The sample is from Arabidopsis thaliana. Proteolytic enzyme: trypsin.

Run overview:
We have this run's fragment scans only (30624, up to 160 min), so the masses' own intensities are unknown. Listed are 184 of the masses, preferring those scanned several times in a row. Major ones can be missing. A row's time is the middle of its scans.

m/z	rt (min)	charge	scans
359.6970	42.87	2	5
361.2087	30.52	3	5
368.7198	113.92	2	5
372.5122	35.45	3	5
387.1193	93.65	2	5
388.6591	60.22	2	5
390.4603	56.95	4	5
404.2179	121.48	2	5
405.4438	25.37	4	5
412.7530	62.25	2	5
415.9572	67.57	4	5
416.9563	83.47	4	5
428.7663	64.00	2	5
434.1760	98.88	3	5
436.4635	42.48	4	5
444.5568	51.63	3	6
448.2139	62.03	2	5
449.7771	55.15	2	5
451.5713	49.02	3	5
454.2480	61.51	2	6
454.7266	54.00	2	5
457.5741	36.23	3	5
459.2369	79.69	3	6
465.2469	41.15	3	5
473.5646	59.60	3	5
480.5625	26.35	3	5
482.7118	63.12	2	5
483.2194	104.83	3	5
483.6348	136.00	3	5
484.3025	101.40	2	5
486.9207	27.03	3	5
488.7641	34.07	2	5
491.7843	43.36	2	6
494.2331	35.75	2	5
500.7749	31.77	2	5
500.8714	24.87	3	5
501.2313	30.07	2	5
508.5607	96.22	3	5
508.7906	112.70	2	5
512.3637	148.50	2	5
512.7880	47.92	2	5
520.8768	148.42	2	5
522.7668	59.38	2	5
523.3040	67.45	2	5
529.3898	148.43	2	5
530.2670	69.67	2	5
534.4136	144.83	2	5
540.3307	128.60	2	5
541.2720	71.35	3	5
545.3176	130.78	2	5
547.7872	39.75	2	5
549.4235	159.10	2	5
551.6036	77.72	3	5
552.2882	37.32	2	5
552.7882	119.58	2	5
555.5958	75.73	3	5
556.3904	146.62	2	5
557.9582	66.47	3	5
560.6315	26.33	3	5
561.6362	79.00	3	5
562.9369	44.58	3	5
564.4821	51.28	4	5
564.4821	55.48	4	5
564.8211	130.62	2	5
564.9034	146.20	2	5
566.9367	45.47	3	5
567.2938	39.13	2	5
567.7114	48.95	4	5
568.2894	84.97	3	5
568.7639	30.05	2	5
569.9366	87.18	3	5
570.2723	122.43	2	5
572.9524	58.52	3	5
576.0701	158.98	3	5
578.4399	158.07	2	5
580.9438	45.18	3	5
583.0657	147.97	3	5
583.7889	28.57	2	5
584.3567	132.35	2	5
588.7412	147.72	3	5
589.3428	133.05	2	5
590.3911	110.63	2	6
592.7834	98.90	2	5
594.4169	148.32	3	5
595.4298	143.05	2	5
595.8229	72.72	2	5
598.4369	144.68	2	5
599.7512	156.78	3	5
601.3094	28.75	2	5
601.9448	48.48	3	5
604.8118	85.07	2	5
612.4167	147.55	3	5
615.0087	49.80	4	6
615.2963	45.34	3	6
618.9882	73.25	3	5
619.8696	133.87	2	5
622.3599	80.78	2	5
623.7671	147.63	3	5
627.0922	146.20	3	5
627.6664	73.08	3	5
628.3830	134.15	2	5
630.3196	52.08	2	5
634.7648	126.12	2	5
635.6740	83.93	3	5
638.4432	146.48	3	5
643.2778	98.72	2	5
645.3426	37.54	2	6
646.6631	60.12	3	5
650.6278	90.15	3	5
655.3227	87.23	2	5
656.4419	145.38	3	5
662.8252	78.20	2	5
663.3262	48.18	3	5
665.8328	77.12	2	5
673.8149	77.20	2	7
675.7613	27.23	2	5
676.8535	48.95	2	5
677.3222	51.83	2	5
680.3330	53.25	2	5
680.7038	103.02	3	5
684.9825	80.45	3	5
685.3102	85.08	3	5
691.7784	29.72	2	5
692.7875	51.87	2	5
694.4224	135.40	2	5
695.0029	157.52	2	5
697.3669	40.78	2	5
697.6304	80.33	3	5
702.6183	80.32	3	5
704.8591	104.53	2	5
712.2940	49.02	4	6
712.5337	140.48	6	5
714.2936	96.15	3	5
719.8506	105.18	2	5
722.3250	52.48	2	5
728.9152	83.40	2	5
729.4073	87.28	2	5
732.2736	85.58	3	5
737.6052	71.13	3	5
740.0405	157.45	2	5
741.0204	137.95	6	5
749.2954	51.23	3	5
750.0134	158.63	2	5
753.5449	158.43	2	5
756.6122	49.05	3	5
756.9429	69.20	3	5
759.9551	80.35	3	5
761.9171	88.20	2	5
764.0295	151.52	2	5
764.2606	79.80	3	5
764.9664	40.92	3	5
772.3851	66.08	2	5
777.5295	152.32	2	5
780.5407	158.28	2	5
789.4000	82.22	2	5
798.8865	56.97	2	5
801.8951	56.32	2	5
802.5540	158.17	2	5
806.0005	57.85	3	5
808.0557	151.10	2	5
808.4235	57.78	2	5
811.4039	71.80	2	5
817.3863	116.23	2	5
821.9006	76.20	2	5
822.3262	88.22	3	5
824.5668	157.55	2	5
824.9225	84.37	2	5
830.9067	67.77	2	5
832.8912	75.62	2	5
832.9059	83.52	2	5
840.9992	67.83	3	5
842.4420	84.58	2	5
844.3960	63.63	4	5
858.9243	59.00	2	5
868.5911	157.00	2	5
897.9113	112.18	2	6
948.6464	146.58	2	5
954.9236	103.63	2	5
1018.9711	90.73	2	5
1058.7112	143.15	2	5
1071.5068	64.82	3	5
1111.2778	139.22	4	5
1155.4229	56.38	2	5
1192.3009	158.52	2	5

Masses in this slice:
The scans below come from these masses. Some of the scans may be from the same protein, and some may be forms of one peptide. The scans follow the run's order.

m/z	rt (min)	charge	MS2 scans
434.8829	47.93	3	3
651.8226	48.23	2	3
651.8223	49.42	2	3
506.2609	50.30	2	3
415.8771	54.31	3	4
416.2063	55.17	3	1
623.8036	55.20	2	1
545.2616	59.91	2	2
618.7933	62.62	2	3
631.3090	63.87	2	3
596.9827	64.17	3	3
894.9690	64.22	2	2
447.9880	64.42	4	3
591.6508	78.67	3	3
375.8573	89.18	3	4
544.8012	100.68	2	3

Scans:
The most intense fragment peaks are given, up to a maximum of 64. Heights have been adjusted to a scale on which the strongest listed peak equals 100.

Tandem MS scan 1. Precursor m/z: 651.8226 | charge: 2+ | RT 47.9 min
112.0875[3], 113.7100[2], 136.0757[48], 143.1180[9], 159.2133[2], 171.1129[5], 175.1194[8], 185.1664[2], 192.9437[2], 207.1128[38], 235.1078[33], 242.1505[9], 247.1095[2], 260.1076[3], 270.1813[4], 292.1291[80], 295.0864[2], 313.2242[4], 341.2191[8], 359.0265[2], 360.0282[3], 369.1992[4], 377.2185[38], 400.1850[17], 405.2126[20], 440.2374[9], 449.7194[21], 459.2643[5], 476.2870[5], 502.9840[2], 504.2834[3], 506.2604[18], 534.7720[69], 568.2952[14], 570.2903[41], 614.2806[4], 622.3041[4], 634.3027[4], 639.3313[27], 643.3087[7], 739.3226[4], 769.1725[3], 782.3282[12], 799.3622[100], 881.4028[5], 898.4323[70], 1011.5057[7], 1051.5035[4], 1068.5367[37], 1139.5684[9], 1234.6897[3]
Fragment annotation: 175.12 [y_1 +R] | 369.20 [y_2 +H(cam)] | 440.24 [y_3 +A] | 568.30 [y_4 +Q] | 639.33 [y_5 +A] | 799.36 [y_6 +C(cam)] | 400.19 [y_6(2+)] | 898.43 [y_7 +V] | 449.72 [y_7(2+)] | 1011.51 [y_8 +L] | 506.26 [y_8(2+)] | 1068.54 [y_9 +G] | 534.77 [y_9(2+)] | 1139.57 [y_10 +A] | 570.29 [y_10(2+)] | 235.11 [b_2 +YA] | 292.13 [b_3 +G] | 405.21 [b_4 +L] | 504.28 [b_5 +V] | 622.30 [y_5-NH3] | 881.40 [y_7-NH3] | 1051.50 [y_9-NH3] | 207.11 [a_2] | 377.22 [a_4] | 476.29 [a_5] | 643.31 [p-NH3(2+)] | 143.12 [int. GL-CO] | 171.11 [int. GL] | 242.15 [int. AGL] | 260.11 [int. VC(cam)] | 270.18 [int. GLV] | 341.22 [int. AGLV] | 112.09 [R-NH3 immonium] | 136.08 [Y immonium]
Sequence: YAGLVC(cam)AQAH(cam)R, probability 90%

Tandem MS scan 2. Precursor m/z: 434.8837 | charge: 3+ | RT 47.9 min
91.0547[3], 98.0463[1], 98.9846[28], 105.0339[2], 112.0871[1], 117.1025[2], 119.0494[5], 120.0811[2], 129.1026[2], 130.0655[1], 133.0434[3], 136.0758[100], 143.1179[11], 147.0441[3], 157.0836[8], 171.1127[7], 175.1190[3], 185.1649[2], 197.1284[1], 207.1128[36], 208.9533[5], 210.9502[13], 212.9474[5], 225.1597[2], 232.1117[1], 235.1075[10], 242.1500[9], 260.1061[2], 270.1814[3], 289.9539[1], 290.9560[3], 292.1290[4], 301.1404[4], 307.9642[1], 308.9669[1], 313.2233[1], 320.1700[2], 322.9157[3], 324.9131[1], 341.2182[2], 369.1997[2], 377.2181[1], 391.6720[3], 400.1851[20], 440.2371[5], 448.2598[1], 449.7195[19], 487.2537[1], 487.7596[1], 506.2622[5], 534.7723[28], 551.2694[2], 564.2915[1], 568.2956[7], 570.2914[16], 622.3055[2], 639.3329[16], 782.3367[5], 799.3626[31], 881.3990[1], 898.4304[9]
The same neutral mass as scan 1, at another charge and at about the same time. Recurring here: scan 1's y_5, y_6, y_6(2+), y_7, y_7(2+), y_8(2+), y_9(2+) and y_10(2+).
Fragment annotation: 175.12 [y_1 +R] | 369.20 [y_2 +H(cam)] | 440.24 [y_3 +A] | 568.30 [y_4 +Q] | 639.33 [y_5 +A] | 320.17 [y_5(2+)] | 799.36 [y_6 +C(cam)] | 400.19 [y_6(2+)] | 898.43 [y_7 +V] | 449.72 [y_7(2+)] | 506.26 [y_8(2+) +L] | 534.77 [y_9(2+) +G] | 570.29 [y_10(2+) +A] | 235.11 [b_2 +YA] | 292.13 [b_3 +G] | 551.27 [y_4-NH3] | 622.31 [y_5-NH3] | 782.34 [y_6-NH3] | 391.67 [y_6-NH3(2+)] | 881.40 [y_7-NH3] | 207.11 [a_2] | 143.12 [int. GL-CO] | 171.11 [int. GL] | 232.11 [int. VC(cam)-CO] | 242.15 [int. AGL] | 260.11 [int. VC(cam)] | 270.18 [int. GLV] | 341.22 [int. AGLV] | 112.09 [R-NH3 immonium] | 133.04 [C(cam) immonium] | 136.08 [Y immonium]
Sequence: YAGLVC(cam)AQAH(cam)R, probability 90%

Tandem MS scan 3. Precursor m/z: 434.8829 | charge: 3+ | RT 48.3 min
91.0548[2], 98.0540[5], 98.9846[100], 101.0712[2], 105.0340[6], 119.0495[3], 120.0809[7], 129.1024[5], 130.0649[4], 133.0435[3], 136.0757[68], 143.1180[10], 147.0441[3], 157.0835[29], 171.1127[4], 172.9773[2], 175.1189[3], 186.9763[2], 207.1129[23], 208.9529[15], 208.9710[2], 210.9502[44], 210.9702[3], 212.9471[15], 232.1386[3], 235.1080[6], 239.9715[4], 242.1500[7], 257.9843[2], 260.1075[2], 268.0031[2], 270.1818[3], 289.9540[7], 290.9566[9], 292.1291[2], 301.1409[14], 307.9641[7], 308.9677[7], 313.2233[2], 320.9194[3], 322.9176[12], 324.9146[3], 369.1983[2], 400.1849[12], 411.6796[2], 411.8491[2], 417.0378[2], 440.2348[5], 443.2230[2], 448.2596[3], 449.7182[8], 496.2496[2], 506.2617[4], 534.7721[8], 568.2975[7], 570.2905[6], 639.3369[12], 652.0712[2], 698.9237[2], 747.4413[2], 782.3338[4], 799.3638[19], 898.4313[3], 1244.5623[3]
The same precursor as scan 2 and at about the same time. The peaks in common include scan 2's y_5, y_6, y_6(2+), y_7, y_7(2+), y_8(2+), y_9(2+) and y_10(2+).
Fragment annotation: 175.12 [y_1 +R] | 369.20 [y_2 +H(cam)] | 440.23 [y_3 +A] | 568.30 [y_4 +Q] | 639.34 [y_5 +A] | 799.36 [y_6 +C(cam)] | 400.18 [y_6(2+)] | 898.43 [y_7 +V] | 449.72 [y_7(2+)] | 506.26 [y_8(2+) +L] | 534.77 [y_9(2+) +G] | 570.29 [y_10(2+) +A] | 235.11 [b_2 +YA] | 292.13 [b_3 +G] | 782.33 [y_6-NH3] | 207.11 [a_2] | 242.15 [int. AGL] | 270.18 [int. GLV] | 101.07 [Q immonium] | 133.04 [C(cam) immonium] | 136.08 [Y immonium]
Sequence: YAGLVC(cam)AQAH(cam)R, probability 75%; alternatively other, probability 25%

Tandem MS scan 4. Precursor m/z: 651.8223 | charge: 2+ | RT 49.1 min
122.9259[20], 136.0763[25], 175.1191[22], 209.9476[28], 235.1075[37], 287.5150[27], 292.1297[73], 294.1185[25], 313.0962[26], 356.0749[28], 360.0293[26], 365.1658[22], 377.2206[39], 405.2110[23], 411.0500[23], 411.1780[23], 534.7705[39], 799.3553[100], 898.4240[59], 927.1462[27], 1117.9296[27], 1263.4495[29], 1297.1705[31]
The same precursor as scan 1. Shared peaks include that scan's b_2, b_3, b_4, y_1, y_6, y_7 and y_9(2+).
Fragment annotation: 175.12 [y_1 +R] | 799.36 [y_6] | 898.42 [y_7 +V] | 534.77 [y_9(2+) +GL] | 235.11 [b_2 +YA] | 292.13 [b_3 +G] | 405.21 [b_4 +L] | 136.08 [Y immonium]
Sequence: YAGLVC(cam)AQAH(cam)R, probability 70%; alternatively other, probability 30%

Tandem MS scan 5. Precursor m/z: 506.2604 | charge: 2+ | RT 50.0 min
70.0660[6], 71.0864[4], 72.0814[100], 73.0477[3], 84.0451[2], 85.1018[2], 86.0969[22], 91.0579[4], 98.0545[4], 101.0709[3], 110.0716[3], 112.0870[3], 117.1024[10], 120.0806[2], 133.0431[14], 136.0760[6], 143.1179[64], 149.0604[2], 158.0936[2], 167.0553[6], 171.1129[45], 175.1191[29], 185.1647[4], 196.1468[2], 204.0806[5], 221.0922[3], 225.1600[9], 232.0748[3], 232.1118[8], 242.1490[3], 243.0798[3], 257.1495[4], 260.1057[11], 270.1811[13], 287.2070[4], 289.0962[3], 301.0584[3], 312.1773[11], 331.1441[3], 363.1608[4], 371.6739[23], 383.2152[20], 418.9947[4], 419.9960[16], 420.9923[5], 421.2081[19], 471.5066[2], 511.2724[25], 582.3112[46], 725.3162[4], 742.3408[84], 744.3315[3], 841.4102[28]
Fragment annotation: 175.12 [y_1 +R] | 312.18 [y_2 +H] | 383.22 [y_3 +A] | 511.27 [y_4 +Q] | 582.31 [y_5 +A] | 742.34 [y_6 +C(cam)] | 371.67 [y_6(2+)] | 841.41 [y_7 +V] | 421.21 [y_7(2+)] | 171.11 [b_2 +GL] | 270.18 [b_3 +V] | 158.09 [y_1-NH3] | 725.32 [y_6-NH3] | 363.16 [y_6-NH3(2+)] | 143.12 [a_2] | 204.08 [int. C(cam)A-CO] | 232.07 [int. C(cam)A] | 232.11 [int. VC(cam)-CO] | 260.11 [int. VC(cam)] | 331.14 [int. VC(cam)A] | 72.08 [V immonium] | 84.05 [Q-NH3 immonium] | 86.10 [L/I immonium] | 101.07 [Q immonium] | 110.07 [H immonium] | 112.09 [R-NH3 immonium] | 133.04 [C(cam) immonium]
Sequence: GLVC(cam)AQAHR, probability 99%

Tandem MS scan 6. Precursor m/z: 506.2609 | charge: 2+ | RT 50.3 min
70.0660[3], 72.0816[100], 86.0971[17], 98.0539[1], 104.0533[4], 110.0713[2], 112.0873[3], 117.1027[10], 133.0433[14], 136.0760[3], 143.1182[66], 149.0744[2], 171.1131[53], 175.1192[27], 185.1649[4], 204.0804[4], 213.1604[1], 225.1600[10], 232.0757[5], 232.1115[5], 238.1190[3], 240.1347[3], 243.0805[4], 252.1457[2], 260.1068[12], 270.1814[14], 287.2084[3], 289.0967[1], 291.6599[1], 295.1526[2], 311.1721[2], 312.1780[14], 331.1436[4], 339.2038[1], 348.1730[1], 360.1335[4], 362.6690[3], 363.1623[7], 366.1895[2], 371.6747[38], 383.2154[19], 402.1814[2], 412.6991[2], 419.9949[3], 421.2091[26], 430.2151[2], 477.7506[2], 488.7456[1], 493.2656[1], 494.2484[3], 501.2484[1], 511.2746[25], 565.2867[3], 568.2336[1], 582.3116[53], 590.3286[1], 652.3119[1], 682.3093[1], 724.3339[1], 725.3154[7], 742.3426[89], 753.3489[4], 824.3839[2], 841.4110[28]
The same precursor as scan 5 and at about the same time. Recurring here: that scan's y_2, y_3, y_4, y_5, y_6, y_6(2+), y_7 and y_7(2+).
Fragment annotation: 175.12 [y_1 +R] | 312.18 [y_2 +H] | 383.22 [y_3 +A] | 511.27 [y_4 +Q] | 582.31 [y_5 +A] | 291.66 [y_5(2+)] | 742.34 [y_6 +C(cam)] | 371.67 [y_6(2+)] | 841.41 [y_7 +V] | 421.21 [y_7(2+)] | 477.75 [y_8(2+) +L] | 171.11 [b_2 +GL] | 270.18 [b_3 +V] | 430.22 [b_4 +C(cam)] | 501.25 [b_5 +A] | 295.15 [y_2-NH3] | 366.19 [y_3-NH3] | 493.27 [y_4-H2O] | 494.25 [y_4-NH3] | 565.29 [y_5-NH3] | 725.32 [y_6-NH3] | 363.16 [y_6-NH3(2+)] | 824.38 [y_7-NH3] | 412.70 [y_7-NH3(2+)] | 143.12 [a_2] | 185.16 [int. LV-CO] | 204.08 [int. C(cam)A-CO] | 213.16 [int. LV] | 232.08 [int. C(cam)A] | 232.11 [int. VC(cam)-CO] | 260.11 [int. VC(cam)] | 331.14 [int. VC(cam)A] | 360.13 [int. C(cam)AQ] | 72.08 [V immonium] | 86.10 [L/I immonium] | 110.07 [H immonium] | 112.09 [R-NH3 immonium] | 133.04 [C(cam) immonium]
Sequence: GLVC(cam)AQAHR, probability 99%

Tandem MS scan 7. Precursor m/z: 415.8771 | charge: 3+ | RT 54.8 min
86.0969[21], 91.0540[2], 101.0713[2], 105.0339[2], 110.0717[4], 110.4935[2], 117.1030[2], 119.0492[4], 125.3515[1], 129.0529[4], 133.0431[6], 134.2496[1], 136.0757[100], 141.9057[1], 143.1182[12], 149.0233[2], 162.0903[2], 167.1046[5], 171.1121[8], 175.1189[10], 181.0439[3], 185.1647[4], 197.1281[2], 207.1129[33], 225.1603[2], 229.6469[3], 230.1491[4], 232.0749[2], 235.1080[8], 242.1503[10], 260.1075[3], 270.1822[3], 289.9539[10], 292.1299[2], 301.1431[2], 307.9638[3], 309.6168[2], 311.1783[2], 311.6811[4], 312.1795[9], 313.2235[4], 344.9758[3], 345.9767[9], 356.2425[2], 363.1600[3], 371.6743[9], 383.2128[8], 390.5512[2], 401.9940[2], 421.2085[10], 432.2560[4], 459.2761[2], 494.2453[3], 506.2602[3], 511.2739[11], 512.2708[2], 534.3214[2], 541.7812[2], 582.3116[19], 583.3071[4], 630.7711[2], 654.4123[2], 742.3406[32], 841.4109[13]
Compared with scan 2, this peptide measures about 57.02 Da lighter. The peaks in common include scan 2's b_2, b_3 and y_1. Shifted by that mass: that scan's y_2 to 312.18, y_3 to 383.21, y_4 to 511.27, y_5 to 582.31, y_6 to 742.34.
Fragment annotation: 175.12 [y_1 +R] | 312.18 [y_2 +H] | 383.21 [y_3 +A] | 511.27 [y_4 +Q] | 582.31 [y_5 +A] | 742.34 [y_6 +C(cam)] | 371.67 [y_6(2+)] | 841.41 [y_7 +V] | 421.21 [y_7(2+)] | 506.26 [y_9(2+) +GL] | 541.78 [y_10(2+) +A] | 235.11 [b_2 +YA] | 292.13 [b_3 +G] | 494.25 [y_4-NH3] | 363.16 [y_6-NH3(2+)] | 207.11 [a_2] | 143.12 [int. GL-CO] | 171.11 [int. GL] | 232.07 [int. C(cam)A] | 242.15 [int. AGL] | 260.11 [int. VC(cam)] | 270.18 [int. GLV] | 86.10 [L/I immonium] | 101.07 [Q immonium] | 110.07 [H immonium] | 133.04 [C(cam) immonium] | 136.08 [Y immonium]
Sequence: YAGLVC(cam)AQAHR, probability 99%

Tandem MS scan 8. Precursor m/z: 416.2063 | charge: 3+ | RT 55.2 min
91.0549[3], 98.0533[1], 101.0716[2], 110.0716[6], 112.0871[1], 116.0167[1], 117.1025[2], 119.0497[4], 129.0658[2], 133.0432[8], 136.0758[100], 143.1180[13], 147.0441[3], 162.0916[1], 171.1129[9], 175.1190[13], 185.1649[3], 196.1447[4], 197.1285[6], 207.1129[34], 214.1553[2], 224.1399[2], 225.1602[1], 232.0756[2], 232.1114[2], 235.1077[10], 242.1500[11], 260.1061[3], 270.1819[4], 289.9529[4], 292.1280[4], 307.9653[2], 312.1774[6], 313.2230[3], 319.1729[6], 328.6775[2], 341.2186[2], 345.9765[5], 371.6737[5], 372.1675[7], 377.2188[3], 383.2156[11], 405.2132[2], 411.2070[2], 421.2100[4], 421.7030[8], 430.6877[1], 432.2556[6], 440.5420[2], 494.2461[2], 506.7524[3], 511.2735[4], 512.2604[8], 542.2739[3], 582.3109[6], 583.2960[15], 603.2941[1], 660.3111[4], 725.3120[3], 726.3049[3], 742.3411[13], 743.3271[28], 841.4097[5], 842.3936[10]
Against scan 7, the neutral mass is about 0.99 Da heavier. The peaks in common include that scan's b_2, b_3, y_1, y_2 and y_3. Moved by the same mass, divided by the ion's charge: that scan's y_4 to 512.26, y_5 to 583.30, y_6 to 743.33, y_6(2+) to 372.17, y_7 to 842.39.
Fragment annotation: 175.12 [y_1 +R] | 312.18 [y_2 +H] | 383.22 [y_3 +A] | 512.26 [y_4 +Q(deam)] | 583.30 [y_5 +A] | 743.33 [y_6 +C(cam)] | 372.17 [y_6(2+)] | 842.39 [y_7 +V] | 421.70 [y_7(2+)] | 506.75 [y_9(2+) +GL] | 542.27 [y_10(2+) +A] | 235.11 [b_2 +YA] | 292.13 [b_3 +G] | 405.21 [b_4 +L] | 494.25 [y_4-H2O] | 726.30 [y_6-NH3] | 207.11 [a_2] | 377.22 [a_4] | 101.07 [int. AG-CO] | 129.07 [int. AG] | 143.12 [int. GL-CO] | 171.11 [int. GL] | 232.08 [int. C(cam)A] | 232.11 [int. VC(cam)-CO] | 242.15 [int. AGL] | 260.11 [int. VC(cam)] | 270.18 [int. GLV] | 341.22 [int. AGLV] | 110.07 [H immonium] | 112.09 [R-NH3 immonium] | 133.04 [C(cam) immonium] | 136.08 [Y immonium]
Sequence: YAGLVC(cam)AQ(deam)AHR, probability 95%

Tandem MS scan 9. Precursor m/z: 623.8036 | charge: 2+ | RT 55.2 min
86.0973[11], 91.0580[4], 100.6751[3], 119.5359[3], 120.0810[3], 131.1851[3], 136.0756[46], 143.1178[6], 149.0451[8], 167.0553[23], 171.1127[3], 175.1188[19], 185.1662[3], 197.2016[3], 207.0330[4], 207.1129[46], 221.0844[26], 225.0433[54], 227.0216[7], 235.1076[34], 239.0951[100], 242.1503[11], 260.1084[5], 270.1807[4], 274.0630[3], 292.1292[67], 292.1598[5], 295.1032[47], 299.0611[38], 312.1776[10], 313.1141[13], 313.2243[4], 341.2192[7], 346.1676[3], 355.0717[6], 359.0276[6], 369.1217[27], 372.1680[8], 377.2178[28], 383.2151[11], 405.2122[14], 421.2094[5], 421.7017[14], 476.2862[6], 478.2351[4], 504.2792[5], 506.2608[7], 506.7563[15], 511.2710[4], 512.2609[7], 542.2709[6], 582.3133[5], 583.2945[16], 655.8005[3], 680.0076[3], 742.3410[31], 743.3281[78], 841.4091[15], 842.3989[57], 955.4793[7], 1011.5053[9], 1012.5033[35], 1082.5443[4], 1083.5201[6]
The same neutral mass as scan 8, at another charge and at about the same time. Shared peaks include that scan's y_4, y_5, y_6, y_6(2+), y_7, y_7(2+), y_9(2+) and y_10(2+).
Fragment annotation: 175.12 [y_1 +R] | 312.18 [y_2 +H] | 383.22 [y_3 +A] | 512.26 [y_4 +Q(deam)] | 583.29 [y_5 +A] | 743.33 [y_6 +C(cam)] | 372.17 [y_6(2+)] | 842.40 [y_7 +V] | 421.70 [y_7(2+)] | 955.48 [y_8 +L] | 478.24 [y_8(2+)] | 1012.50 [y_9 +G] | 506.76 [y_9(2+)] | 1083.52 [y_10 +A] | 542.27 [y_10(2+)] | 235.11 [b_2 +YA] | 292.13 [b_3 +G] | 405.21 [b_4 +L] | 504.28 [b_5 +V] | 207.11 [a_2] | 377.22 [a_4] | 476.29 [a_5] | 143.12 [int. GL-CO] | 171.11 [int. GL] | 242.15 [int. AGL] | 260.11 [int. VC(cam)] | 270.18 [int. GLV] | 341.22 [int. AGLV] | 86.10 [L/I immonium] | 136.08 [Y immonium]
Sequence: YAGLVC(cam)AQ(deam)AHR, probability 98%

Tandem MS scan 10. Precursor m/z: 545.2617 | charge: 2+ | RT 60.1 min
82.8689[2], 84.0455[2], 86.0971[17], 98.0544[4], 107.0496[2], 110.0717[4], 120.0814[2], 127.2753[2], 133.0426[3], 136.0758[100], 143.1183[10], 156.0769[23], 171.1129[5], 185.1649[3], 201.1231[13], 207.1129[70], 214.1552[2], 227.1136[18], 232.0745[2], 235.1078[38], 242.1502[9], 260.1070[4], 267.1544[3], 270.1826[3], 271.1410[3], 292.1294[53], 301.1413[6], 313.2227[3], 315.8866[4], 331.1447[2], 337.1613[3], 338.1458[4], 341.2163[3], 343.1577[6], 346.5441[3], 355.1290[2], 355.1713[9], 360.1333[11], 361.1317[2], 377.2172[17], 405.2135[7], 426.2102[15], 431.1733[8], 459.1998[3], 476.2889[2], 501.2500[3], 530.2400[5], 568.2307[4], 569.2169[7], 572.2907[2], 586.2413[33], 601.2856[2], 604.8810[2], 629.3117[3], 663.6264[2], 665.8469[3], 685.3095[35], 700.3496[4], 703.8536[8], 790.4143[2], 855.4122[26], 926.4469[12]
Relative to scan 7, the neutral mass is about 156.10 Da lighter. Recurring here: scan 7's b_2 and b_3. Moved by the same mass: scan 7's y_2 to 156.08 (y_1 here), y_3 to 227.11 (y_2 here), y_4 to 355.17 (y_3 here), y_5 to 426.21 (y_4 here), y_6 to 586.24 (y_5 here).
Fragment annotation: 156.08 [y_1 +H] | 227.11 [y_2 +A] | 355.17 [y_3 +Q] | 426.21 [y_4 +A] | 586.24 [y_5 +C(cam)] | 685.31 [y_6 +V] | 343.16 [y_6(2+)] | 855.41 [y_8 +GL] | 926.45 [y_9 +A] | 235.11 [b_2 +YA] | 292.13 [b_3 +G] | 405.21 [b_4 +L] | 337.16 [y_3-H2O] | 338.15 [y_3-NH3] | 569.22 [y_5-NH3] | 207.11 [a_2] | 377.22 [a_4] | 143.12 [int. GL-CO] | 171.11 [int. GL] | 232.07 [int. C(cam)A] | 242.15 [int. AGL] | 260.11 [int. VC(cam)] | 270.18 [int. GLV] | 271.14 [int. AQA] | 331.14 [int. VC(cam)A] | 341.22 [int. AGLV] | 360.13 [int. C(cam)AQ] | 431.17 [int. C(cam)AQA] | 459.20 [int. VC(cam)AQ] | 84.05 [Q-NH3 immonium] | 86.10 [L/I immonium] | 110.07 [H immonium] | 133.04 [C(cam) immonium] | 136.08 [Y immonium]
Sequence: YAGLVC(cam)AQAH, probability 99%

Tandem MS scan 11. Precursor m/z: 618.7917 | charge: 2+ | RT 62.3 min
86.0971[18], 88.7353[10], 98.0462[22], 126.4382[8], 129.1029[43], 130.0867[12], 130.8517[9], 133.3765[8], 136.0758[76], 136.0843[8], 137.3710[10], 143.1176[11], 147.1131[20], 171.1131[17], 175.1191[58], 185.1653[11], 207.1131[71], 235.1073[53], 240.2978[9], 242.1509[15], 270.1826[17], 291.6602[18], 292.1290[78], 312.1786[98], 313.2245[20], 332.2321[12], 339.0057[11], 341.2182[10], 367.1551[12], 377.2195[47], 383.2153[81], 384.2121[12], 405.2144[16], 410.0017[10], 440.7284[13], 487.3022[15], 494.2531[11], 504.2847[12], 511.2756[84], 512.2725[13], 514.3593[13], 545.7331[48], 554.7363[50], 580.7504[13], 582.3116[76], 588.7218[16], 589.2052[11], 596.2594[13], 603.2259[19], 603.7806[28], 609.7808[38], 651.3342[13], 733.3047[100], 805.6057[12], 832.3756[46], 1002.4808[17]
Against scan 7, the neutral mass is about 9.04 Da lighter. Shared peaks include that scan's b_2, b_3, y_1, y_2, y_3, y_4 and y_5. Moved by the same mass, divided by the ion's charge: scan 7's y_6 to 733.30, y_6(2+) to 367.16, y_7 to 832.38.
Fragment annotation: 175.12 [y_1 +R] | 312.18 [y_2 +H] | 383.22 [y_3 +A] | 511.28 [y_4 +Q] | 582.31 [y_5 +A] | 291.66 [y_5(2+)] | 733.30 [y_6 +C(triox)] | 367.16 [y_6(2+)] | 832.38 [y_7 +V] | 1002.48 [y_9 +GL] | 235.11 [b_2 +YA] | 292.13 [b_3 +G] | 405.21 [b_4 +L] | 504.28 [b_5 +V] | 494.25 [y_4-NH3] | 207.11 [a_2] | 377.22 [a_4] | 143.12 [int. GL-CO] | 171.11 [int. GL] | 242.15 [int. AGL] | 270.18 [int. GLV] | 341.22 [int. AGLV] | 86.10 [L/I immonium] | 136.08 [Y immonium]
Sequence: YAGLVC(triox)AQAHR, probability 90%

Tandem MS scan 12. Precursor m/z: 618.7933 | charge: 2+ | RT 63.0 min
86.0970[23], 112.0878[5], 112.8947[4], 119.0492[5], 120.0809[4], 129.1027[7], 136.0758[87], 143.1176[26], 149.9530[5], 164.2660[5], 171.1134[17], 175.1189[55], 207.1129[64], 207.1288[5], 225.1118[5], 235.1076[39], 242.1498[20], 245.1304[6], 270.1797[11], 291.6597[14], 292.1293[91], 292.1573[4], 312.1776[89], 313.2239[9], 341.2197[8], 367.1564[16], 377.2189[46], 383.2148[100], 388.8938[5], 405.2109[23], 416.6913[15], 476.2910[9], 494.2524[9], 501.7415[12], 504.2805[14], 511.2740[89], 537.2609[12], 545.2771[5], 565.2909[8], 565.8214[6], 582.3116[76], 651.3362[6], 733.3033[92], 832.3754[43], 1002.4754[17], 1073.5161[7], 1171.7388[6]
Same precursor as scan 11. Recurring here: scan 11's y_3, y_4, y_5, y_5(2+), y_6, y_6(2+), y_7 and y_9.
Fragment annotation: 175.12 [y_1 +R] | 312.18 [y_2 +H] | 383.21 [y_3 +A] | 511.27 [y_4 +Q] | 582.31 [y_5 +A] | 291.66 [y_5(2+)] | 733.30 [y_6 +C(triox)] | 367.16 [y_6(2+)] | 832.38 [y_7 +V] | 416.69 [y_7(2+)] | 1002.48 [y_9 +GL] | 501.74 [y_9(2+)] | 1073.52 [y_10 +A] | 537.26 [y_10(2+)] | 235.11 [b_2 +YA] | 292.13 [b_3 +G] | 405.21 [b_4 +L] | 504.28 [b_5 +V] | 494.25 [y_4-NH3] | 207.11 [a_2] | 377.22 [a_4] | 143.12 [int. GL-CO] | 171.11 [int. GL] | 242.15 [int. AGL] | 270.18 [int. GLV] | 341.22 [int. AGLV] | 86.10 [L/I immonium] | 112.09 [R-NH3 immonium] | 136.08 [Y immonium]
Sequence: YAGLVC(triox)AQAHR, probability 90%

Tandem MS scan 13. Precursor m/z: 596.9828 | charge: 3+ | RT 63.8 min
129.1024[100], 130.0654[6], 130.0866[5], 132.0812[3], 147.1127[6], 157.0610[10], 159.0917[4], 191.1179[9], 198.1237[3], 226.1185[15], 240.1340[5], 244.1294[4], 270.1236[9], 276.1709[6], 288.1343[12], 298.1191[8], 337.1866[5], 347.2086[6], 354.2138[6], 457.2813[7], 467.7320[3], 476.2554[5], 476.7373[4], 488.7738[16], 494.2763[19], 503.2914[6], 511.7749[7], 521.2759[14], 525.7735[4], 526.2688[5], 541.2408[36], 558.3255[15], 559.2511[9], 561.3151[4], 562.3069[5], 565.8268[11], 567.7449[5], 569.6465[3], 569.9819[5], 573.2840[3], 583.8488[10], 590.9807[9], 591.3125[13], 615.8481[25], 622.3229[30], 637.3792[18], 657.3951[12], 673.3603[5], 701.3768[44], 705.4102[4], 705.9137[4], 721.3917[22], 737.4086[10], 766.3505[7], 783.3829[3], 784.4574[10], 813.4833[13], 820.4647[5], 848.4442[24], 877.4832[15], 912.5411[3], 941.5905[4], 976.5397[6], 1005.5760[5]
Fragment annotation: 147.11 [y_1 +K] | 521.28 [y_5] | 622.32 [y_6 +T] | 721.39 [y_7 +V] | 820.46 [y_8 +V] | 877.48 [y_9 +G] | 1005.58 [y_10 +K] | 503.29 [y_10(2+)] | 615.85 [y_12(2+) +PQ] | 673.36 [y_13(2+) +D] | 737.41 [y_14(2+) +K] | 559.25 [b_4] | 129.10 [y_1-H2O] | 130.09 [y_1-NH3] | 558.33 [y_6-CH4SO] | 657.40 [y_7-CH4SO] | 813.48 [y_9-CH4SO] | 583.85 [y_12-CH4SO(2+)] | 705.41 [y_14-CH4SO(2+)] | 298.12 [b_2-H2O] | 541.24 [b_4-H2O] | 766.35 [b_6-H2O] | 525.77 [b_9-H2O(2+)] | 526.27 [b_9-NH3(2+)] | 288.13 [a_2] | 590.98 [p-H2O(3+)] | 591.31 [p-NH3(3+)] | 354.21 [int. PQK] | 159.09 [W immonium] | 705.91 [y_14-CH4SO(2+) 13C]
Sequence: EWKDPQKGVVTGGM(ox)IK, probability 99%

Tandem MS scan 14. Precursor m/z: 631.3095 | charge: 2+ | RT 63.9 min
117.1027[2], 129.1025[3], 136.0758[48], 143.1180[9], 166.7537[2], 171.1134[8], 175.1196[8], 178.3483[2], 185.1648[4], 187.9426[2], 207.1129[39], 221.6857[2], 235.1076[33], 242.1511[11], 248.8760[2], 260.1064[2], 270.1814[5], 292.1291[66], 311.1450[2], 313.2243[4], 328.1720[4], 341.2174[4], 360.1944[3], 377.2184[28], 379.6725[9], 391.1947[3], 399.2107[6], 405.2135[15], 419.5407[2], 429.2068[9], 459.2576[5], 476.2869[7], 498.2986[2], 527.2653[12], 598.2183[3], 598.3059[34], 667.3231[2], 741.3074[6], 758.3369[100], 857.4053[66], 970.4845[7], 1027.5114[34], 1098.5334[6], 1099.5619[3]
Against scan 7, this peptide measures about 15.99 Da heavier. The peaks in common include that scan's b_2, b_3 and y_1. Moved by the same mass: scan 7's y_2 to 328.17, y_3 to 399.21, y_4 to 527.27, y_5 to 598.31, y_6 to 758.34.
Fragment annotation: 175.12 [y_1 +R] | 328.17 [y_2 +H(ox)] | 399.21 [y_3 +A] | 527.27 [y_4 +Q] | 598.31 [y_5 +A] | 758.34 [y_6 +C(cam)] | 379.67 [y_6(2+)] | 857.41 [y_7 +V] | 429.21 [y_7(2+)] | 970.48 [y_8 +L] | 1027.51 [y_9 +G] | 235.11 [b_2 +YA] | 292.13 [b_3 +G] | 405.21 [b_4 +L] | 311.15 [y_2-NH3] | 741.31 [y_6-NH3] | 207.11 [a_2] | 377.22 [a_4] | 143.12 [int. GL-CO] | 171.11 [int. GL] | 242.15 [int. AGL] | 260.11 [int. VC(cam)] | 270.18 [int. GLV] | 341.22 [int. AGLV] | 136.08 [Y immonium]
Sequence: YAGLVC(cam)AQAH(ox)R, probability 90%

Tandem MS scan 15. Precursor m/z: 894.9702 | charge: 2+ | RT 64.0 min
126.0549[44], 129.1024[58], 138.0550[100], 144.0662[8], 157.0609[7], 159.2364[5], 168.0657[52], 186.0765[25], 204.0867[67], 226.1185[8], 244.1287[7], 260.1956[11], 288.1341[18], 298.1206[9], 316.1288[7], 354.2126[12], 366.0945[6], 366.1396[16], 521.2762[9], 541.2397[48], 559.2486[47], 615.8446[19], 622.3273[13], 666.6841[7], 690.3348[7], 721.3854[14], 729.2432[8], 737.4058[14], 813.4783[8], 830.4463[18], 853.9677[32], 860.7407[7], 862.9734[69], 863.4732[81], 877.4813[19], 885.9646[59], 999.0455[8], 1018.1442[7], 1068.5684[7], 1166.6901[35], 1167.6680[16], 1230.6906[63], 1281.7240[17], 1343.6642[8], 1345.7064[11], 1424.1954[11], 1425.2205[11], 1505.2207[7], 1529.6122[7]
The same neutral mass as scan 13, in a different charge state and at about the same time. Recurring here: scan 13's b_4, y_5, y_6, y_7, y_9, y_12(2+) and y_14(2+).
Fragment annotation: 260.20 [y_2 +IK] | 521.28 [y_5 +GGM(ox)] | 622.33 [y_6 +T] | 721.39 [y_7 +V] | 877.48 [y_9 +GV] | 1230.69 [y_12 +PQK] | 615.84 [y_12(2+)] | 1345.71 [y_13 +D] | 737.41 [y_14(2+) +K] | 830.45 [y_15(2+) +W] | 316.13 [b_2 +EW] | 559.25 [b_4 +KD] | 129.10 [y_1-H2O] | 813.48 [y_9-CH4SO] | 1166.69 [y_12-CH4SO] | 298.12 [b_2-H2O] | 541.24 [b_4-H2O] | 288.13 [a_2] | 862.97 [p-CH4SO(2+)] | 885.96 [p-H2O(2+)] | 354.21 [int. PQK] | 863.47 [p-CH4SO(2+) 13C]
Sequence: EWKDPQKGVVTGGM(ox)IK, probability 99%

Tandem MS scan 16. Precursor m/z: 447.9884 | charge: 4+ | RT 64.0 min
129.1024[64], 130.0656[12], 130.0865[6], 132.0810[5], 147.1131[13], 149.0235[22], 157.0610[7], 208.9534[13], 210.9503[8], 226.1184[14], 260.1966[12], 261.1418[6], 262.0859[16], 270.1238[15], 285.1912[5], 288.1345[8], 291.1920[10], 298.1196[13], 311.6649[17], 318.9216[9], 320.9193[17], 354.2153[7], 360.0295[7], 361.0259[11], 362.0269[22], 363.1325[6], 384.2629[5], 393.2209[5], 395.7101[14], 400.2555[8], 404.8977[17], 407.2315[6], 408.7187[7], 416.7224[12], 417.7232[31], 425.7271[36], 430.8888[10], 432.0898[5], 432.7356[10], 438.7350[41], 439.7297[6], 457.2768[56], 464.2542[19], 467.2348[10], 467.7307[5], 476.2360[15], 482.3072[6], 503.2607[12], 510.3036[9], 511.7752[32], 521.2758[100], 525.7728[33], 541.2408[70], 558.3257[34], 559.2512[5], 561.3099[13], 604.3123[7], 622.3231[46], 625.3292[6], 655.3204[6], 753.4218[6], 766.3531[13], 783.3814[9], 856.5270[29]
The same neutral mass as scan 15, at another charge and at about the same time. The peaks in common include that scan's b_4, y_2, y_5 and y_6.
Fragment annotation: 147.11 [y_1 +K] | 260.20 [y_2 +I] | 407.23 [y_3 +M(ox)] | 464.25 [y_4 +G] | 521.28 [y_5 +G] | 261.14 [y_5(2+)] | 622.32 [y_6 +T] | 311.66 [y_6(2+)] | 559.25 [b_4] | 129.10 [y_1-H2O] | 130.09 [y_1-NH3] | 400.26 [y_4-CH4SO] | 457.28 [y_5-CH4SO] | 558.33 [y_6-CH4SO] | 604.31 [y_6-H2O] | 298.12 [b_2-H2O] | 541.24 [b_4-H2O] | 766.35 [b_6-H2O] | 476.24 [b_8-H2O(2+)] | 525.77 [b_9-H2O(2+)] | 288.13 [a_2] | 262.09 [int. GGM(ox)] | 285.19 [int. KGV] | 354.22 [int. PQK] | 363.13 [int. TGGM(ox)] | 384.26 [int. KGVV] | 510.30 [int. PQKGV]
Sequence: EWKDPQKGVVTGGM(ox)IK, probability 90%

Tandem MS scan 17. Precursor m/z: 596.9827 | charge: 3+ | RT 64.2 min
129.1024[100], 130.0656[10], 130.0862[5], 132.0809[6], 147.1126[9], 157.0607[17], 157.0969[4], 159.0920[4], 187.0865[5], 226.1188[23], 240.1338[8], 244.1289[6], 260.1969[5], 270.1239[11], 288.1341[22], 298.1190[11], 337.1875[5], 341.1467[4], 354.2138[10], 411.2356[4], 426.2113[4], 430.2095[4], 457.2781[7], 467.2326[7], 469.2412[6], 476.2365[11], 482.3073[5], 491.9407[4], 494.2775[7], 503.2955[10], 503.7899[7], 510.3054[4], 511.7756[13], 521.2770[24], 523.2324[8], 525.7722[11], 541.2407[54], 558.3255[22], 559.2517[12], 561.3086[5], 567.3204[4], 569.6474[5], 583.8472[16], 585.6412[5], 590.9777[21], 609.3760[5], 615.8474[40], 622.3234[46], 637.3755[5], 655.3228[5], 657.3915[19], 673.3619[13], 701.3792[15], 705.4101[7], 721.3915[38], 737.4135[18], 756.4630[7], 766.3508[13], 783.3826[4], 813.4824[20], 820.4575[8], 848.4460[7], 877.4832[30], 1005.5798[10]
Same precursor as scan 13 and at about the same time. Shared peaks include scan 13's y_7, y_8, y_9, y_10, y_10(2+), y_12(2+), y_13(2+) and y_14(2+).
Fragment annotation: 147.11 [y_1 +K] | 260.20 [y_2 +I] | 521.28 [y_5 +GGM(ox)] | 622.32 [y_6 +T] | 721.39 [y_7 +V] | 820.46 [y_8 +V] | 877.48 [y_9 +G] | 1005.58 [y_10 +K] | 503.30 [y_10(2+)] | 567.32 [y_11(2+) +Q] | 615.85 [y_12(2+) +P] | 673.36 [y_13(2+) +D] | 737.41 [y_14(2+) +K] | 491.94 [y_14(3+)] | 559.25 [b_4] | 129.10 [y_1-H2O] | 130.09 [y_1-NH3] | 457.28 [y_5-CH4SO] | 558.33 [y_6-CH4SO] | 657.39 [y_7-CH4SO] | 756.46 [y_8-CH4SO] | 813.48 [y_9-CH4SO] | 583.85 [y_12-CH4SO(2+)] | 705.41 [y_14-CH4SO(2+)] | 298.12 [b_2-H2O] | 426.21 [b_3-H2O] | 541.24 [b_4-H2O] | 766.35 [b_6-H2O] | 476.24 [b_8-H2O(2+)] | 525.77 [b_9-H2O(2+)] | 288.13 [a_2] | 590.98 [p-H2O(3+)] | 157.10 [int. GV] | 226.12 [int. PQ] | 244.13 [int. KD] | 341.15 [int. DPQ] | 354.21 [int. PQK] | 411.24 [int. PQKG] | 430.21 [int. WKD] | 469.24 [int. KDPQ] | 510.31 [int. PQKGV] | 609.38 [int. PQKGVV] | 159.09 [W immonium]
Sequence: EWKDPQKGVVTGGM(ox)IK, probability 99%

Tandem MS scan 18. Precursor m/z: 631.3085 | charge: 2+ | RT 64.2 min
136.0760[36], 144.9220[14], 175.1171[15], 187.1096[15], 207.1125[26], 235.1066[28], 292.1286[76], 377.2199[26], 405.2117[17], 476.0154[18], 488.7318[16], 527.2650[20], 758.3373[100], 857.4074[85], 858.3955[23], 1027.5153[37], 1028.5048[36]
The same precursor as scan 14 and at about the same time. The peaks in common include that scan's b_2, b_3, b_4, y_1, y_4, y_6, y_7 and y_9.
Fragment annotation: 175.12 [y_1 +R] | 527.27 [y_4 +QAH(ox)] | 758.34 [y_6 +C(cam)A] | 857.41 [y_7 +V] | 1027.52 [y_9 +GL] | 235.11 [b_2 +YA] | 292.13 [b_3 +G] | 405.21 [b_4 +L] | 207.11 [a_2] | 377.22 [a_4] | 136.08 [Y immonium]
Sequence: YAGLVC(cam)AQAH(ox)R, probability 70%; alternatively other, probability 30%

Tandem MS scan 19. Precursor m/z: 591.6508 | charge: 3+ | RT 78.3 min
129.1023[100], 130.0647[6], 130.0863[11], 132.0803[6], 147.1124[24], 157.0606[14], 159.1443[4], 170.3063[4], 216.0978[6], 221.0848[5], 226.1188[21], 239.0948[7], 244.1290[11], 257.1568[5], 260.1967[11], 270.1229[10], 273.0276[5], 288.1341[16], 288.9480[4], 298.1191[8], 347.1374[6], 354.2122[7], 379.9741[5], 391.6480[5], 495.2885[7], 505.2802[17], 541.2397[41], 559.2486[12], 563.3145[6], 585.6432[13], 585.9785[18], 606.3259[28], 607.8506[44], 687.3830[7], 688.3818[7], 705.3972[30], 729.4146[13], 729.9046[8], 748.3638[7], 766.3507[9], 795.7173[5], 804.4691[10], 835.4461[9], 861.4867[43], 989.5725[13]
Against scan 16, the neutral mass is about 15.99 Da lighter. Recurring here: scan 16's b_4, y_1 and y_2. Shifted by that mass: that scan's y_5 to 505.28, y_6 to 606.33.
Fragment annotation: 147.11 [y_1 +K] | 260.20 [y_2 +I] | 505.28 [y_5 +GGM] | 606.33 [y_6 +T] | 705.40 [y_7 +V] | 804.47 [y_8 +V] | 861.49 [y_9 +G] | 989.57 [y_10 +K] | 495.29 [y_10(2+)] | 607.85 [y_12(2+) +PQ] | 729.41 [y_14(2+) +KD] | 559.25 [b_4] | 129.10 [y_1-H2O] | 130.09 [y_1-NH3] | 687.38 [y_7-H2O] | 688.38 [y_7-NH3] | 298.12 [b_2-H2O] | 541.24 [b_4-H2O] | 766.35 [b_6-H2O] | 748.36 [b_14-H2O(2+)] | 288.13 [a_2] | 585.64 [p-H2O(3+)] | 585.98 [p-NH3(3+)] | 216.10 [int. TGG] | 226.12 [int. PQ] | 244.13 [int. KD] | 347.14 [int. TGGM] | 354.21 [int. PQK]
Sequence: EWKDPQKGVVTGGMIK, probability 99%

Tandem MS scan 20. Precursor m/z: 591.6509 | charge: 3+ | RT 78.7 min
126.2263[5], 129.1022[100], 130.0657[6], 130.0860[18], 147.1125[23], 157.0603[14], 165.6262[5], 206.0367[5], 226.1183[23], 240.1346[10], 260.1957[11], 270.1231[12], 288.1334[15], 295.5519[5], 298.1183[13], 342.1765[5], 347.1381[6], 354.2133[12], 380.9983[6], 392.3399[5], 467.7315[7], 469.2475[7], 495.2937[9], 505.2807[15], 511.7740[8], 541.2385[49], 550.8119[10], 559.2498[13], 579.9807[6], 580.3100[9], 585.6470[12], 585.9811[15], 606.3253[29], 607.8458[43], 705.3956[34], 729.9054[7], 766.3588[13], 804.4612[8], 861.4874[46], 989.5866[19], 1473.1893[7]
The same precursor as scan 19 and at about the same time. The peaks in common include that scan's y_5, y_6, y_7, y_8, y_9, y_10, y_10(2+) and y_12(2+).
Fragment annotation: 147.11 [y_1 +K] | 260.20 [y_2 +I] | 505.28 [y_5 +GGM] | 606.33 [y_6 +T] | 705.40 [y_7 +V] | 804.46 [y_8 +V] | 861.49 [y_9 +G] | 989.59 [y_10 +K] | 495.29 [y_10(2+)] | 607.85 [y_12(2+) +PQ] | 559.25 [b_4] | 129.10 [y_1-H2O] | 130.09 [y_1-NH3] | 550.81 [y_11-NH3(2+)] | 298.12 [b_2-H2O] | 541.24 [b_4-H2O] | 766.36 [b_6-H2O] | 288.13 [a_2] | 585.65 [p-H2O(3+)] | 585.98 [p-NH3(3+)] | 226.12 [int. PQ] | 347.14 [int. TGGM] | 354.21 [int. PQK]
Sequence: EWKDPQKGVVTGGMIK, probability 99%

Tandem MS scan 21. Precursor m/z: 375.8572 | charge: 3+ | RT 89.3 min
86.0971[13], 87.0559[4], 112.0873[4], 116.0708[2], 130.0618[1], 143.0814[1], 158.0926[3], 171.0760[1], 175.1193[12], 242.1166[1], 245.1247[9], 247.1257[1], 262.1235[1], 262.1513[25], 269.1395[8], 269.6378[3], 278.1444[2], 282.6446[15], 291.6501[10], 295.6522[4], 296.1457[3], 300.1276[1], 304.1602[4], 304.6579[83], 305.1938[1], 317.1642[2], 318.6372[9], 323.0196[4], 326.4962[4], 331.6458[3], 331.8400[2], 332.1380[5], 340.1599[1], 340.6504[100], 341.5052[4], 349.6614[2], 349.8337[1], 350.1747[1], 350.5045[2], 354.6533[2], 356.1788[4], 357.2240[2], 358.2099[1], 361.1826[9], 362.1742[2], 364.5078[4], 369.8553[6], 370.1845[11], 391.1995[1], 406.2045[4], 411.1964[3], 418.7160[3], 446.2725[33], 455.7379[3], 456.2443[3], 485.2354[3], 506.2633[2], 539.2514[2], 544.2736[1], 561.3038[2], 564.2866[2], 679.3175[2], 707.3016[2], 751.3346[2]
Fragment annotation: 175.12 [y_1 +R] | 262.15 [y_2 +S] | 446.27 [y_4 +AL] | 300.13 [y_5(2+) +D(ca)] | 349.66 [y_6(2+) +V] | 406.20 [y_7(2+) +L] | 455.74 [y_8(2+) +V] | 304.16 [y_8(3+)] | 506.26 [y_9(2+) +T] | 751.33 [b_7] | 158.09 [y_1-NH3] | 245.12 [y_2-NH3] | 357.22 [y_3-H2O] | 358.21 [y_3-NH3] | 87.06 [a_1] | 369.86 [p-H2O(3+)] | 370.18 [p-NH3(3+)] | 86.10 [L/I immonium] | 112.09 [R-NH3 immonium]
Sequence: NTVLVDALSR + a calcium ion in place of two protons (+37.947 Da) (site open), probability 90%

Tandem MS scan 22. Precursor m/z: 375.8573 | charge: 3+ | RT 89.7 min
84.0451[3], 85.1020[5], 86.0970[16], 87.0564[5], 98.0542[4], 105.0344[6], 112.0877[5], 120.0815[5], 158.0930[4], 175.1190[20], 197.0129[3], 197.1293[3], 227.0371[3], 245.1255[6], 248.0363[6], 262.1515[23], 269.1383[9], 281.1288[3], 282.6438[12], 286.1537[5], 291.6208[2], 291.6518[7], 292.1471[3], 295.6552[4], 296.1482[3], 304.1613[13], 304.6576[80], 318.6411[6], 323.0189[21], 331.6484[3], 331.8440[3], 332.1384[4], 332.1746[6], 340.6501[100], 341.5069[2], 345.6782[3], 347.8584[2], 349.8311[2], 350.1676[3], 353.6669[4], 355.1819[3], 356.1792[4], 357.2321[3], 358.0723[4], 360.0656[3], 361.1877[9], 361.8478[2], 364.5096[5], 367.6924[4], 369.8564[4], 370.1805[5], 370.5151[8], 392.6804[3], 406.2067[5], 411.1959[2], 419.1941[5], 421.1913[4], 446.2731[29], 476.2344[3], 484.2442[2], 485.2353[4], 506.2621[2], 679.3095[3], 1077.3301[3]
Same precursor as scan 21 and at about the same time. Recurring here: scan 21's y_1, y_2, y_4, y_7(2+), y_8(3+) and y_9(2+).
Fragment annotation: 175.12 [y_1 +R] | 262.15 [y_2 +S] | 446.27 [y_4 +AL] | 406.21 [y_7(2+) +LVD(ca)] | 304.16 [y_8(3+) +V] | 506.26 [y_9(2+) +T] | 158.09 [y_1-NH3] | 245.13 [y_2-NH3] | 87.06 [a_1] | 369.86 [p-H2O(3+)] | 370.18 [p-NH3(3+)] | 86.10 [L/I immonium] | 112.09 [R-NH3 immonium]
Sequence: NTVLVDALSR plus a calcium ion in place of two protons (+37.947 Da), site not determined, probability 90%

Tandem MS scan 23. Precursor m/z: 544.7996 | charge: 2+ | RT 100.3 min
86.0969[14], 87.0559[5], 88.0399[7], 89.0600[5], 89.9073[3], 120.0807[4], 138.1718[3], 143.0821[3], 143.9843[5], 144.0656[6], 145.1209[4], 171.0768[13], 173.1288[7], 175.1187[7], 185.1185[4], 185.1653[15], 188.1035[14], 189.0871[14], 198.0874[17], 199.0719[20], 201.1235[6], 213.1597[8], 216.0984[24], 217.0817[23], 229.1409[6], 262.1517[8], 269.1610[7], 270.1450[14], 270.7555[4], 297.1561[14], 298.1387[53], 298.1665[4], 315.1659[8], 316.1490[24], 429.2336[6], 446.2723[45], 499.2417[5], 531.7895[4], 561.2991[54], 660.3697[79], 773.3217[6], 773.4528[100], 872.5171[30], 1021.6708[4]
Compared with scan 21, the neutral mass is about 36.97 Da lighter. Shared peaks include that scan's y_1, y_2 and y_4.
Fragment annotation: 175.12 [y_1 +R] | 262.15 [y_2 +S] | 446.27 [y_4 +AL] | 561.30 [y_5 +D] | 660.37 [y_6 +V] | 773.45 [y_7 +L] | 872.52 [y_8 +V] | 217.08 [b_2 +N(deam)T] | 316.15 [b_3 +V] | 429.23 [b_4 +L] | 199.07 [b_2-H2O] | 298.14 [b_3-H2O] | 88.04 [a_1] | 189.09 [a_2] | 173.13 [int. TV-CO] | 185.17 [int. VL-CO] | 201.12 [int. TV] | 213.16 [int. VL] | 86.10 [L/I immonium]
Sequence: N(deam)TVLVDALSR, probability 98%

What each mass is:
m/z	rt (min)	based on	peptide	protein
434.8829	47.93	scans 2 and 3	YAGLVC(cam)AQAH(cam)R	AGO1 (or a close relative)
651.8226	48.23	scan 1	YAGLVC(cam)AQAH(cam)R	AGO1 (or a close relative)
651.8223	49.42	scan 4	YAGLVC(cam)AQAH(cam)R (uncertain)	AGO1 (or a close relative), if the peptide is right
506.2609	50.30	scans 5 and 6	GLVC(cam)AQAHR	AGO1 (or a close relative)
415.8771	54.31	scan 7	YAGLVC(cam)AQAHR	AGO1 (or a close relative)
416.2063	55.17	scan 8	YAGLVC(cam)AQ(deam)AHR	AGO1 (or a close relative)
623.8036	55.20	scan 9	YAGLVC(cam)AQ(deam)AHR	AGO1 (or a close relative)
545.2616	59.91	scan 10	YAGLVC(cam)AQAH	AGO1 (or a close relative)
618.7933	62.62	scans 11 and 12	YAGLVC(triox)AQAHR	AGO1 (or a close relative)
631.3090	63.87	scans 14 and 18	YAGLVC(cam)AQAH(ox)R	AGO1 (or a close relative)
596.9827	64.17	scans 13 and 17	EWKDPQKGVVTGGM(ox)IK	AGO1
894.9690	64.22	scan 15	EWKDPQKGVVTGGM(ox)IK	AGO1
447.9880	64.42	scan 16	EWKDPQKGVVTGGM(ox)IK	AGO1
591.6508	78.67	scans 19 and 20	EWKDPQKGVVTGGMIK	AGO1
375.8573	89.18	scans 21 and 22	NTVLVDALSR with a calcium ion in place of two protons (+37.947 Da); the site is not settled	AGO1
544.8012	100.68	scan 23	N(deam)TVLVDALSR	AGO1

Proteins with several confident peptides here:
- Scans 1, 2, 5, 6, 7, 8, 9, 10, 11, 12, 13, 14, 15, 16, 17, 19, 20, 21, 22 and 23: 5 peptides of Protein argonaute 1 (AGO1, O04379). These scans cover residues 735-744, 789-799 and 809-824 of its 1048 residues. 3 of the peptides could also come from a close relative. Scans 3, 4 and 18 may belong here too.